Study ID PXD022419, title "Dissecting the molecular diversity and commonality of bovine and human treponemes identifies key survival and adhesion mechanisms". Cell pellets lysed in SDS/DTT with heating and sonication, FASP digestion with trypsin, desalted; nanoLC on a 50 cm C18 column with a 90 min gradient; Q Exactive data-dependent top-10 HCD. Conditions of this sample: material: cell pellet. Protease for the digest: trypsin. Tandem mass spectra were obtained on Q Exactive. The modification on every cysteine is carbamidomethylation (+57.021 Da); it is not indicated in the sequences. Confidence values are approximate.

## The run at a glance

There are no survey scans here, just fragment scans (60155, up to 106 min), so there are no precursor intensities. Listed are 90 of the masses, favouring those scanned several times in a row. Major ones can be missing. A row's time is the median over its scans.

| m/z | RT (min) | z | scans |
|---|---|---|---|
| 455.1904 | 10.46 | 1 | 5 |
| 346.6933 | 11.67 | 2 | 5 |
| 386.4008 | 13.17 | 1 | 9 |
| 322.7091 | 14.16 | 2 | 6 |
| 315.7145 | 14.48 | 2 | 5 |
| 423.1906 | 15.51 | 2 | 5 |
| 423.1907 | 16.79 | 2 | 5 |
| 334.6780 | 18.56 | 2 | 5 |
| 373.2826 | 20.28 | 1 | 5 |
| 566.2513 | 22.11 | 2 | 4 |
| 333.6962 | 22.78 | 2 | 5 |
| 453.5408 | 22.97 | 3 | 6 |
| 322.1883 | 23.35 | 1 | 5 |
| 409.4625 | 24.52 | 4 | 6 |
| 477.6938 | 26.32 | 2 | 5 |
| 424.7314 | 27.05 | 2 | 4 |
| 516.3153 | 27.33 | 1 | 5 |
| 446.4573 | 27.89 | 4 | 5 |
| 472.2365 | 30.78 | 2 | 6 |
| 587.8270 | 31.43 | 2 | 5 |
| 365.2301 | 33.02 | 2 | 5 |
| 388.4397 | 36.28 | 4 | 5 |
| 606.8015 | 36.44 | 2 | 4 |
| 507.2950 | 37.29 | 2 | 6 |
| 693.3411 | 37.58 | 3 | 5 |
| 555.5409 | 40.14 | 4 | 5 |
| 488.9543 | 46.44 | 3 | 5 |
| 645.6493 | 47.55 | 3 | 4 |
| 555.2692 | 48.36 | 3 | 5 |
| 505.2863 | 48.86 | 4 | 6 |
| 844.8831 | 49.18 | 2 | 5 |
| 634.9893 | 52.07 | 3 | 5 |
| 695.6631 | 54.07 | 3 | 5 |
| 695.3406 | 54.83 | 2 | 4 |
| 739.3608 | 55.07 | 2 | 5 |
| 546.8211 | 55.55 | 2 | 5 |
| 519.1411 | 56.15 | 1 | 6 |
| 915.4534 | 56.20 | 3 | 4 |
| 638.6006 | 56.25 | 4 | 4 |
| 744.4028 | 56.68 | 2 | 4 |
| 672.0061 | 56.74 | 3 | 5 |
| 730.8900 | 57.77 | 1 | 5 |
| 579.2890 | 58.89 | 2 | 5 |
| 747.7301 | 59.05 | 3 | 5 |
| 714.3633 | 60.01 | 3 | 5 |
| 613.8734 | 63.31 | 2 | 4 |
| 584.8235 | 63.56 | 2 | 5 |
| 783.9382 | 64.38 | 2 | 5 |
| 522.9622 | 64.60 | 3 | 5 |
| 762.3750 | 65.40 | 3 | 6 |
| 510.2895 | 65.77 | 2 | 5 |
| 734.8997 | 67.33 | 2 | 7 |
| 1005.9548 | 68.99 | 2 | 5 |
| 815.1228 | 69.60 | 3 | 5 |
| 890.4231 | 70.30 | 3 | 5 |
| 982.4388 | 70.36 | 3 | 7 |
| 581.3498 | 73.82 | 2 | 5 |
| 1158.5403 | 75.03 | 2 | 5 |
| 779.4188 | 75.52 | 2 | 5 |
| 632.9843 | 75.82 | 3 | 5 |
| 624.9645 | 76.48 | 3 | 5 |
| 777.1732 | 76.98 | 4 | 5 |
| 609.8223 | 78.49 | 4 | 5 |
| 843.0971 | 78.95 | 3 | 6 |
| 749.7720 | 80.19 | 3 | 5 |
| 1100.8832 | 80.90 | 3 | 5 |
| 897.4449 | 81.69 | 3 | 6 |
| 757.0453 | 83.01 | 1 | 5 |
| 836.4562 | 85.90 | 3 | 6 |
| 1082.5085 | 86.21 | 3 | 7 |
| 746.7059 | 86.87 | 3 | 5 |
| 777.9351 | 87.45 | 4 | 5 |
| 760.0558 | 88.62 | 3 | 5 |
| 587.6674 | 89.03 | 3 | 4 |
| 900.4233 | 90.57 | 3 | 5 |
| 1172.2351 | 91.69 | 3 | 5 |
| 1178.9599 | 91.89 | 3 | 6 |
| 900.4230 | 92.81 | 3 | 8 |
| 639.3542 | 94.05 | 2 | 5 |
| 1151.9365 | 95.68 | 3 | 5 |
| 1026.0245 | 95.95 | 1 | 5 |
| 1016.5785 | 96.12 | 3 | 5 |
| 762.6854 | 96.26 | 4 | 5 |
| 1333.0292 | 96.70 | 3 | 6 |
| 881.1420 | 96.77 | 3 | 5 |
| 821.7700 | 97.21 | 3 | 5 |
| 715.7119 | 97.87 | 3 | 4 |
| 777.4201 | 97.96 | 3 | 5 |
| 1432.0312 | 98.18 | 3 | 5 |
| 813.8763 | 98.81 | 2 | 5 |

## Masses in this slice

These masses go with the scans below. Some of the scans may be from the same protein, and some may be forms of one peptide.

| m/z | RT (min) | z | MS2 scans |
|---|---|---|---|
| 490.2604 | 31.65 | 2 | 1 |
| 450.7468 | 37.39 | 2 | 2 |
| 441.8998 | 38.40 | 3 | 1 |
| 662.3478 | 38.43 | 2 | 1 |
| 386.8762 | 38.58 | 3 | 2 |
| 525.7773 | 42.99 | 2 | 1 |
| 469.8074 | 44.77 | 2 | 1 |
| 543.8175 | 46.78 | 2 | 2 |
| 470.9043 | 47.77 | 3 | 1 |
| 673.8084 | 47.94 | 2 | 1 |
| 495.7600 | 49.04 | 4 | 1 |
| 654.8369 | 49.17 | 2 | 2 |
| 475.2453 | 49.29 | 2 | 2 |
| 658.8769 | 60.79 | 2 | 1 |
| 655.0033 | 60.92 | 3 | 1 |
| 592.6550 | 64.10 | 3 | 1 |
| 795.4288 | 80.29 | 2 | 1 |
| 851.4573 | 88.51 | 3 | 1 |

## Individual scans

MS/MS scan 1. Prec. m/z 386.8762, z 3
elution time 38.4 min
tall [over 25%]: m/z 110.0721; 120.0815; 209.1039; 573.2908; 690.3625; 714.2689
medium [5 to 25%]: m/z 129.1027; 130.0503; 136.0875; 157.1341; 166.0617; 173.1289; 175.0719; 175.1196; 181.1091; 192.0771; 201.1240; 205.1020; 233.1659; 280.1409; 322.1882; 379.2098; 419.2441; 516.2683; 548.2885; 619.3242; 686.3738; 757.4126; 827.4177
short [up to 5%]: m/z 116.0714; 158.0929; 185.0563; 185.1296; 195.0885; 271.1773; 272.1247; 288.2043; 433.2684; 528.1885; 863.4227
Best match: FIAHAAEMLR 99%
Marked peaks: 175.12 = y1, 288.20 = y2, 419.24 = y3, 548.29 = y4, 619.32 = y5, 690.36 = y6, 827.42 = y7, 158.09 = y1-NH3, 271.18 = y2-NH3, 233.17 = a2, 157.13 = int IA-CO, 181.11 = int AH-CO, 185.13 = int IA, 209.10 = int AH, 272.12 = int AAE, 280.14 = int AHA, 322.19 = int IAH, 110.07 = immonium H, 120.08 = immonium F

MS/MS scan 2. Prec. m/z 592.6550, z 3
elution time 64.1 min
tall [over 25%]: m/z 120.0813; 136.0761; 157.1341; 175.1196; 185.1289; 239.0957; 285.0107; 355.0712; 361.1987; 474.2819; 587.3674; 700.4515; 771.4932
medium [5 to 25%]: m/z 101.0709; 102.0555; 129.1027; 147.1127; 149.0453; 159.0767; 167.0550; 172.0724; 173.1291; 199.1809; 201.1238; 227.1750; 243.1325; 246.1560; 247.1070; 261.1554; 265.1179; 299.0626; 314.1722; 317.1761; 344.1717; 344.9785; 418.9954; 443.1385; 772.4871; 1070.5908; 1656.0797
Best match: AIEYASAGNQALLIWR 99%
Marked peaks: 175.12 = y1, 361.20 = y2, 474.28 = y3, 587.37 = y4, 700.45 = y5, 771.49 = y6, 185.13 = b2, 314.17 = b3, 344.17 = y2-NH3, 157.13 = a2, 159.08 = int AS, 172.07 = int GN, 199.18 = int LL-CO, 227.18 = int LL, 243.13 = int IE, 101.07 = immonium Q, 102.06 = immonium E, 136.08 = immonium Y

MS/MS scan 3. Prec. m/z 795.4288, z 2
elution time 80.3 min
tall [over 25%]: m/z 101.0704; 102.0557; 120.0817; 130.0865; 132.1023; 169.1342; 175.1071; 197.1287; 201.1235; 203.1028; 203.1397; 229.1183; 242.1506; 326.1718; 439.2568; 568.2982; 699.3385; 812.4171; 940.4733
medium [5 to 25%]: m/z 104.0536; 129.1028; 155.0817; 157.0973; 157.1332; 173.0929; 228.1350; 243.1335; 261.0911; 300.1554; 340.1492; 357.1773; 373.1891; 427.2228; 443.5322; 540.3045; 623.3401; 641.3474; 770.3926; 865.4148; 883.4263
Best match: unknown

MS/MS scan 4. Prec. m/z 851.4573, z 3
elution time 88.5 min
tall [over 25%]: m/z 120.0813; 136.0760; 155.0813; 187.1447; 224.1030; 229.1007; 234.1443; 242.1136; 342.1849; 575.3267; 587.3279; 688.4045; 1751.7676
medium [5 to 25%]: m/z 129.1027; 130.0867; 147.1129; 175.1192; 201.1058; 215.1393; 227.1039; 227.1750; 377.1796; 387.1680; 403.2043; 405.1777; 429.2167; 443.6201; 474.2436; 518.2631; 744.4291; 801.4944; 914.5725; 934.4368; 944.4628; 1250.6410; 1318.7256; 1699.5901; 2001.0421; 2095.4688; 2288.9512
Best match: VYNNGPESFLLPGSYLILPMISK 90%
Marked peaks: 147.11 = y1, 234.14 = y2, 575.33 = y5, 688.40 = y6, 801.49 = y7, 914.57 = y8, 1318.73 = y12, 377.18 = b3, 129.10 = y1-H2O, 130.09 = y1-NH3, 224.10 = int PGS-H2O, 242.11 = int PGS, 342.18 = int LPM, 405.18 = int PGSY, 429.22 = int PMIS, 518.26 = int PGSYL, 120.08 = immonium F, 136.08 = immonium Y

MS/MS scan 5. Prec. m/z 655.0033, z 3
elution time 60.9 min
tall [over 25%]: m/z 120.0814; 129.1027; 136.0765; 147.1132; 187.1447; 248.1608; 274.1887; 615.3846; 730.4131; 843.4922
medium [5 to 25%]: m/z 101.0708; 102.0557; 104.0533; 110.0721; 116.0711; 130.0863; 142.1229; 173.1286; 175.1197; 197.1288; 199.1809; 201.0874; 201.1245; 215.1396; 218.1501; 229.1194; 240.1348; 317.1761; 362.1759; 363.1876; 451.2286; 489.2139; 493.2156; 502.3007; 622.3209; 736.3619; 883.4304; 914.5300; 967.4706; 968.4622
Best match: LTM(+15.99)MLNSNQALDIVEVR 90%
Marked peaks: 175.12 = y1, 274.19 = y2, 502.30 = y4, 615.38 = y5, 730.41 = y6, 843.49 = y7, 914.53 = y8, 215.14 = b2, 362.18 = b3, 493.22 = b4, 197.13 = b2-H2O, 187.14 = a2, 101.07 = immonium Q, 102.06 = immonium E, 104.05 = immonium M

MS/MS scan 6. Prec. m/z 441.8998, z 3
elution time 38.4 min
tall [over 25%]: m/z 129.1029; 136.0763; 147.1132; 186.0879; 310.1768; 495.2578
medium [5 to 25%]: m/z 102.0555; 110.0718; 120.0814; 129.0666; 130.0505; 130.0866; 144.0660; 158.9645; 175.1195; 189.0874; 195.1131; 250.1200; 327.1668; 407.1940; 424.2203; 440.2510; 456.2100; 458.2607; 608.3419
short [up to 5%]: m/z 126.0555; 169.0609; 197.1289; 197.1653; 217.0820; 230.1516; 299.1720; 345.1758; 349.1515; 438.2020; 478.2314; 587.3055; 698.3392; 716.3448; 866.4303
Best match: DTKIEEIANYK 99%
Marked peaks: 147.11 = y1, 310.18 = y2, 424.22 = y3, 495.26 = y4, 608.34 = y5, 866.43 = y7, 217.08 = b2, 345.18 = b3, 458.26 = b4, 587.31 = b5, 716.34 = b6, 129.10 = y1-H2O, 130.09 = y1-NH3, 407.19 = y3-NH3, 478.23 = y4-NH3, 327.17 = b3-H2O, 440.25 = b4-H2O, 698.34 = b6-H2O, 189.09 = a2, 186.09 = int AN, 230.15 = int TK, 299.17 = int IAN, 349.15 = int ANY, 102.06 = immonium E, 136.08 = immonium Y

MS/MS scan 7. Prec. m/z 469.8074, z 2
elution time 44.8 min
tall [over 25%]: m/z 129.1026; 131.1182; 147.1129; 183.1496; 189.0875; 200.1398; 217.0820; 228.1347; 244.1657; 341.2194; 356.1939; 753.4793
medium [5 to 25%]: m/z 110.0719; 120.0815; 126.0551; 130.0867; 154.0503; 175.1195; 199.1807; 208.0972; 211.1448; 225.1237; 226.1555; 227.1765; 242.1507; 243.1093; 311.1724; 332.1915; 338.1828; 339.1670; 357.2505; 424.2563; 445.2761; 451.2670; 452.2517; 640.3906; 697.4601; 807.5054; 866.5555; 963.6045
Best match: IQNILLPK 98%
Marked peaks: 147.11 = y1, 244.17 = y2, 357.25 = y3, 697.46 = y6, 242.15 = b2, 356.19 = b3, 129.10 = y1-H2O, 130.09 = y1-NH3, 226.16 = y2-H2O, 225.12 = b2-NH3, 338.18 = b3-H2O, 339.17 = b3-NH3, 451.27 = b4-H2O, 452.25 = b4-NH3, 341.22 = int NIL

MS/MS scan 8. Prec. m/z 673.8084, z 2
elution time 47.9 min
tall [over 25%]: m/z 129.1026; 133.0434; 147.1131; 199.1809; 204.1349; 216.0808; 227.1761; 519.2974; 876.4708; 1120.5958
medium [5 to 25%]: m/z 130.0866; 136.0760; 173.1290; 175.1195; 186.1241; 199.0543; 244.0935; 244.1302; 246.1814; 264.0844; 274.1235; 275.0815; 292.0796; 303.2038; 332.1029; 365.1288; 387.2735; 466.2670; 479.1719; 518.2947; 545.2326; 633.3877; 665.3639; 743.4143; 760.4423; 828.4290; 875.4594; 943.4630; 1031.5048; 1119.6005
Best match: GVCSDYYDVIR 90%
Marked peaks: 175.12 = y1, 387.27 = y3, 665.36 = y5, 828.43 = y6, 943.46 = y7, 129.10 = a2, 133.04 = immonium C(cam), 136.08 = immonium Y

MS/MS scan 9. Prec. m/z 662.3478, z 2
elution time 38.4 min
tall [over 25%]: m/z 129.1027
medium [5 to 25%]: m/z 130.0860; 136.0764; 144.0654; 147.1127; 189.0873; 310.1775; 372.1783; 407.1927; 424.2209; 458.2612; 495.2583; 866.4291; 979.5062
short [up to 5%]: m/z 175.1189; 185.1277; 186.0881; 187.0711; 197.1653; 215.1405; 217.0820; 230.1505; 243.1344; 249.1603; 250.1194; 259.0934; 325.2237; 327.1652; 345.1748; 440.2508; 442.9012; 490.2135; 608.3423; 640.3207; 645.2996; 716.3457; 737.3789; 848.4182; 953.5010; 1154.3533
Same neutral mass as scan 6, in a different charge state and at about the same time. The peaks in common include that scan's b4, b6, y1, y2, y3, y4, y5 and y7.
Best match: DTKIEEIANYK 99%
Marked peaks: 147.11 = y1, 310.18 = y2, 424.22 = y3, 495.26 = y4, 608.34 = y5, 737.38 = y6, 866.43 = y7, 979.51 = y8, 217.08 = b2, 345.17 = b3, 458.26 = b4, 716.35 = b6, 129.10 = y1-H2O, 130.09 = y1-NH3, 407.19 = y3-NH3, 848.42 = y7-H2O, 327.17 = b3-H2O, 440.25 = b4-H2O, 189.09 = a2, 185.13 = int IA, 186.09 = int AN, 215.14 = int IE-CO, 230.15 = int TK, 243.13 = int IE, 259.09 = int EE, 372.18 = int IEE, 136.08 = immonium Y

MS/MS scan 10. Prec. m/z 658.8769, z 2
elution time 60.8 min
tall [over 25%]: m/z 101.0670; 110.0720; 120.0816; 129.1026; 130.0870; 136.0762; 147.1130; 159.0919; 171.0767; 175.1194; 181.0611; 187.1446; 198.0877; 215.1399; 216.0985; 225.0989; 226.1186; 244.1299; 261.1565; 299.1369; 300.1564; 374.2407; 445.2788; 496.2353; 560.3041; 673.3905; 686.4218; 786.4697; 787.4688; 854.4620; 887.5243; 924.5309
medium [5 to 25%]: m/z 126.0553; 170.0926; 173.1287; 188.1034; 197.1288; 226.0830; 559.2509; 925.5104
Best match: QSTLTLLDALNK 99%
Marked peaks: 147.11 = y1, 261.16 = y2, 374.24 = y3, 445.28 = y4, 560.30 = y5, 673.39 = y6, 786.47 = y7, 887.52 = y8, 216.10 = b2, 129.10 = y1-H2O, 130.09 = y1-NH3, 244.13 = y2-NH3, 198.09 = b2-H2O, 299.14 = b3-H2O, 854.46 = b8-H2O, 925.51 = b9-H2O, 188.10 = a2, 300.16 = int LDA

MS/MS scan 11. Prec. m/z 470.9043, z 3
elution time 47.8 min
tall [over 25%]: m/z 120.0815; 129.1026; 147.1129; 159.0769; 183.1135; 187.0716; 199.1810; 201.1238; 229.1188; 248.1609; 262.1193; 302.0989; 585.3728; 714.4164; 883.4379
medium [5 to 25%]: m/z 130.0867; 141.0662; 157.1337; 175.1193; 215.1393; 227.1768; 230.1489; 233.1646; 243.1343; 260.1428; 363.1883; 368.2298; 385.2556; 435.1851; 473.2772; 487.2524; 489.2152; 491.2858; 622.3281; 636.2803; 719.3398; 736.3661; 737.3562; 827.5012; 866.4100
Best match: LDADIFNMKDTK 99%
Marked peaks: 147.11 = y1, 248.16 = y2, 363.19 = y3, 491.29 = y4, 622.33 = y5, 736.37 = y6, 883.44 = y7, 229.12 = b2, 129.10 = y1-H2O, 130.09 = y1-NH3, 230.15 = y2-H2O, 473.28 = y4-H2O, 719.34 = y6-NH3, 866.41 = y7-NH3, 201.12 = a2, 159.08 = int DA-CO, 187.07 = int DA, 260.14 = int MK, 262.12 = int FN, 302.10 = int DAD, 489.22 = int NMKD, 120.08 = immonium F
Likely also present: ILEISPIR [z=2] - 175.12 = y1, 227.18 = b2, 385.26 = y3, 585.37 = y5, 714.42 = y6, 827.50 = y7

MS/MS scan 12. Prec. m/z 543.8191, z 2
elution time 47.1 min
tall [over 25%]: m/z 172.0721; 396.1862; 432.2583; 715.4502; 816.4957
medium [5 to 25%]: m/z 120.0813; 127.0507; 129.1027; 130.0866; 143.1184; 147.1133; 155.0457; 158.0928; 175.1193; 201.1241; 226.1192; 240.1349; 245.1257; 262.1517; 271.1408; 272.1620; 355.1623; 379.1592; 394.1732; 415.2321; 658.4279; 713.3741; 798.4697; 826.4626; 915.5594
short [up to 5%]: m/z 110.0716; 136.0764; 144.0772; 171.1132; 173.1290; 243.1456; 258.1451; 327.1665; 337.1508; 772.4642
Best match: GNVTGIIGLSR 99%
Marked peaks: 175.12 = y1, 262.15 = y2, 432.26 = y4, 658.43 = y6, 715.45 = y7, 816.50 = y8, 915.56 = y9, 172.07 = b2, 271.14 = b3, 158.09 = y1-NH3, 245.13 = y2-NH3, 415.23 = y4-NH3, 155.05 = b2-NH3, 355.16 = b4-NH3, 144.08 = a2, 243.15 = a3, 143.12 = int GI-CO, 171.11 = int GI, 173.13 = int VT-CO, 201.12 = int VT, 240.13 = int VTG-H2O, 258.15 = int VTG, 272.16 = int TGI

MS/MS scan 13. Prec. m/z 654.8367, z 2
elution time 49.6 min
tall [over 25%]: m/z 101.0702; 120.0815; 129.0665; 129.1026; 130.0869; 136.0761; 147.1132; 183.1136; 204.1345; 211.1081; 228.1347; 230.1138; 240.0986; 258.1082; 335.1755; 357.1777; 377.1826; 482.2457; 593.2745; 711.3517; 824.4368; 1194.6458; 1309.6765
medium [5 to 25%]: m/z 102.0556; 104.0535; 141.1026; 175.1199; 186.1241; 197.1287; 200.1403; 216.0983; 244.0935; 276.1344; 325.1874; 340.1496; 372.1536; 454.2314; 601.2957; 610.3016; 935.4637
Best match: LNEQITQFMGK 99%
Marked peaks: 147.11 = y1, 204.13 = y2, 335.18 = y3, 482.25 = y4, 610.30 = y5, 711.35 = y6, 824.44 = y7, 228.13 = b2, 357.18 = b3, 129.10 = y1-H2O, 130.09 = y1-NH3, 186.12 = y2-H2O, 593.27 = y5-NH3, 935.46 = y8-NH3, 211.11 = b2-NH3, 340.15 = b3-NH3, 200.14 = a2, 216.10 = int NE-CO, 230.11 = int TQ, 240.10 = int EQ-H2O, 244.09 = int NE, 258.11 = int EQ, 276.13 = int QF, 372.15 = int NEQ, 377.18 = int TQF, 101.07 = immonium Q, 102.06 = immonium E, 104.05 = immonium M, 120.08 = immonium F

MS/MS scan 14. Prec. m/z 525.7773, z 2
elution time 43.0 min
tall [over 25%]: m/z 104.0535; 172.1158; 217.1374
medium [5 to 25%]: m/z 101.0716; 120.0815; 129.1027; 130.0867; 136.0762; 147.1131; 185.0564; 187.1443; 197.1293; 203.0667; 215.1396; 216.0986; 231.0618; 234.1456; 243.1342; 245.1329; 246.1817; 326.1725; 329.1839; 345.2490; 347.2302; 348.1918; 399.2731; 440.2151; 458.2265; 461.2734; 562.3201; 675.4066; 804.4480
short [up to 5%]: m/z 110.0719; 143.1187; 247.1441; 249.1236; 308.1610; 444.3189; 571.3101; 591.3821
Best match: DDQTFVVVK 99%
Marked peaks: 147.11 = y1, 246.18 = y2, 345.25 = y3, 444.32 = y4, 591.38 = y5, 231.06 = b2, 129.10 = y1-H2O, 130.09 = y1-NH3, 675.41 = y6-NH3, 203.07 = a2, 101.07 = immonium Q, 120.08 = immonium F
Likely also present: MIEITNISK [z=2] - 234.15 = y2, 245.13 = b2, 347.23 = y3, 461.27 = y4, 562.32 = y5, 804.45 = y7

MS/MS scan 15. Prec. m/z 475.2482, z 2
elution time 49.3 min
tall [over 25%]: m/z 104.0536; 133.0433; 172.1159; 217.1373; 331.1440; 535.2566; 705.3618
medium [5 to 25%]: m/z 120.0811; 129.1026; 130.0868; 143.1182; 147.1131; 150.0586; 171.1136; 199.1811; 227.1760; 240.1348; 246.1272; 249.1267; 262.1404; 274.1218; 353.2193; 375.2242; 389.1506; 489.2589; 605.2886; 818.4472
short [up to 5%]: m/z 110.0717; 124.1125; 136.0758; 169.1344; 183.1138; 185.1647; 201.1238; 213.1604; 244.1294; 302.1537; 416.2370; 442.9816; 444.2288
Best match: MLGLCLDK 99%
Marked peaks: 147.11 = y1, 262.14 = y2, 375.22 = y3, 535.26 = y4, 705.36 = y6, 818.45 = y7, 302.15 = b3, 129.10 = y1-H2O, 130.09 = y1-NH3, 244.13 = y2-H2O, 217.14 = a2, 143.12 = int LG-CO, 171.11 = int LG, 246.13 = int LC-CO, 274.12 = int LC, 331.14 = int GLC, 389.15 = int CLD, 444.23 = int LGLC, 104.05 = immonium M, 133.04 = immonium C(cam)

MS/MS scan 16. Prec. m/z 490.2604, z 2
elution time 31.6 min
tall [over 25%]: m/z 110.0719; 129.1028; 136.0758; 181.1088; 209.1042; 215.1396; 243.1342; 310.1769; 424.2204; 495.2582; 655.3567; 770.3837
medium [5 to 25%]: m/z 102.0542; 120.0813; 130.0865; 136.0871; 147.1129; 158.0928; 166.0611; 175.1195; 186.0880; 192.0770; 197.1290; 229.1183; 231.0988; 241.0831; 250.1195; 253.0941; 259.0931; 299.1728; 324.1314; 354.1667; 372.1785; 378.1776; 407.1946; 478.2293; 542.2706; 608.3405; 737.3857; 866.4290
Relative to scan 6, the neutral mass is about 344.17 Da lighter. Shared peaks include that scan's y1, y2, y3, y4, y5 and y7. Moved by the same mass: that scan's b5 to 243.13 (b2 here), b6 to 372.18 (b3 here).
Best match: IEEIANYK 99%
Marked peaks: 147.11 = y1, 310.18 = y2, 424.22 = y3, 495.26 = y4, 608.34 = y5, 737.39 = y6, 866.43 = y7, 243.13 = b2, 372.18 = b3, 129.10 = y1-H2O, 130.09 = y1-NH3, 407.19 = y3-NH3, 478.23 = y4-NH3, 354.17 = b3-H2O, 215.14 = a2, 158.09 = int AN-CO, 186.09 = int AN, 231.10 = int EE-CO, 241.08 = int EE-H2O, 259.09 = int EE, 299.17 = int IAN, 102.05 = immonium E, 136.08 = immonium Y
Likely also present: AHDLFYGR [z=2] - 175.12 = y1, 209.10 = b2, 324.13 = b3, 542.27 = y4, 655.36 = y5, 770.38 = y6

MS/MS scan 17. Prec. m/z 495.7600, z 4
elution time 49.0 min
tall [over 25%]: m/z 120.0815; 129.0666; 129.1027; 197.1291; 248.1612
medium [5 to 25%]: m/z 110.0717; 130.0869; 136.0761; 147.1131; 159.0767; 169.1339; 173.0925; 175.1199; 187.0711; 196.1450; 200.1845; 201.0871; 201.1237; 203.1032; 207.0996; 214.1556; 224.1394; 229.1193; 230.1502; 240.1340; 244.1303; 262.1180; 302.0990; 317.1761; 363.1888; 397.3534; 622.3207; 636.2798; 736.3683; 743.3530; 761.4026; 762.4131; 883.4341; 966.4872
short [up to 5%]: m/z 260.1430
Compared with scan 11, this peptide measures about 569.32 Da heavier. Shared peaks include that scan's y1, y2, y3, y5, y6 and y7.
Best match: QIAEKLDADIFNMKDTK 90%
Marked peaks: 147.11 = y1, 248.16 = y2, 363.19 = y3, 622.32 = y5, 736.37 = y6, 883.43 = y7, 129.10 = y1-H2O, 130.09 = y1-NH3, 230.15 = y2-H2O, 173.09 = y3-H2O++, 224.14 = b2-H2O, 966.49 = b9-H2O, 214.16 = a2, 302.10 = int DAD, 120.08 = immonium F

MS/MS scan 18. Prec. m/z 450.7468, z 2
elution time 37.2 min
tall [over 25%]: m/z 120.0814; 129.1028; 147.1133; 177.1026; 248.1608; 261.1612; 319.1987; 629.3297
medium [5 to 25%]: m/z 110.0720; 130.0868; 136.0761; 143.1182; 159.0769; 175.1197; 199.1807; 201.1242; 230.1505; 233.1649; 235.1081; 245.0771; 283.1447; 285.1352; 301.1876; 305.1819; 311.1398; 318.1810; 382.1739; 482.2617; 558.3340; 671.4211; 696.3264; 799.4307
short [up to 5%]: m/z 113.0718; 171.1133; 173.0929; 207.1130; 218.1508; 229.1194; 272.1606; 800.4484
Best match: TGIFYATK 99%
Marked peaks: 147.11 = y1, 248.16 = y2, 319.20 = y3, 482.26 = y4, 629.33 = y5, 799.43 = y7, 159.08 = b2, 272.16 = b3, 129.10 = y1-H2O, 130.09 = y1-NH3, 230.15 = y2-H2O, 301.19 = y3-H2O, 143.12 = int GI-CO, 171.11 = int GI, 173.09 = int AT, 207.11 = int YA-CO, 233.16 = int IF-CO, 235.11 = int YA, 261.16 = int IF, 283.14 = int FY-CO, 311.14 = int FY, 318.18 = int GIF, 382.17 = int FYA, 120.08 = immonium F, 136.08 = immonium Y

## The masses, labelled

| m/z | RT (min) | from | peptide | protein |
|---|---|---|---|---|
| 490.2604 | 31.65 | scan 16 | IEEIANYK | Flavodoxin (A0A0B7GVF8) |
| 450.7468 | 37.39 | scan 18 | TGIFYATK | Flavodoxin (A0A0B7GVF8) |
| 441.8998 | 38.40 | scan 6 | DTKIEEIANYK | Flavodoxin (A0A0B7GVF8) |
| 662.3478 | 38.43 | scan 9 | DTKIEEIANYK | Flavodoxin (A0A0B7GVF8) |
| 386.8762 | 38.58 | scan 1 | FIAHAAEMLR | SpoIIE family protein phosphatase (A0A0B7GYD6) |
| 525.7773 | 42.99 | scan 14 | DDQTFVVVK | SpoIIE family protein phosphatase (A0A0B7GYD6) |
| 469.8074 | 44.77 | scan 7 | IQNILLPK | SpoIIE family protein phosphatase (A0A0B7GYD6) |
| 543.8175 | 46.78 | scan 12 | GNVTGIIGLSR | SpoIIE family protein phosphatase (A0A0B7GYD6) |
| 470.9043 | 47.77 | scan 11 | LDADIFNMKDTK | Flavodoxin (A0A0B7GVF8) |
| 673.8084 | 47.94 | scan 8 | GVCSDYYDVIR | SpoIIE family protein phosphatase (A0A0B7GYD6) |
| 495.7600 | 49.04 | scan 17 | QIAEKLDADIFNMKDTK | Flavodoxin (A0A0B7GVF8) |
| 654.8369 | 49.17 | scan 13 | LNEQITQFMGK | SpoIIE family protein phosphatase (A0A0B7GYD6) |
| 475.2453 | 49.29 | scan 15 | MLGLCLDK | Flavodoxin (A0A0B7GVF8) |
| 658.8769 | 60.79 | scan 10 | QSTLTLLDALNK | SpoIIE family protein phosphatase (A0A0B7GYD6) |
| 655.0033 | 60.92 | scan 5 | LTM(+15.99)MLNSNQALDIVEVR | Sugar ABC transporter substrate-binding protein (A0AAE6M7A2) |
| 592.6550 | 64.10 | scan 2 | AIEYASAGNQALLIWR | SpoIIE family protein phosphatase (A0A0B7GYD6) |
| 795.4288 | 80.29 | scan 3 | unknown | - |
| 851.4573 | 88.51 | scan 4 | VYNNGPESFLLPGSYLILPMISK | SpoIIE family protein phosphatase (A0A0B7GYD6) |

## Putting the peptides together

- Scans 1, 2, 4, 7, 8, 10, 12, 13 and 14: 9 peptides of SpoIIE family protein phosphatase (FUT82_07455, A0A0B7GYD6, Treponema phagedenis). These scans cover residues 129-138, 238-271, 322-329, 348-358, 397-408, 433-448, 527-537 and 542-550 of its 553 residues.
- Scans 6, 9, 11, 15, 16, 17 and 18: 6 peptides of Flavodoxin (FUT82_06030, A0A0B7GVF8, Treponema phagedenis). These scans cover residues 4-11, 21-45 and 135-142 of its 165 residues.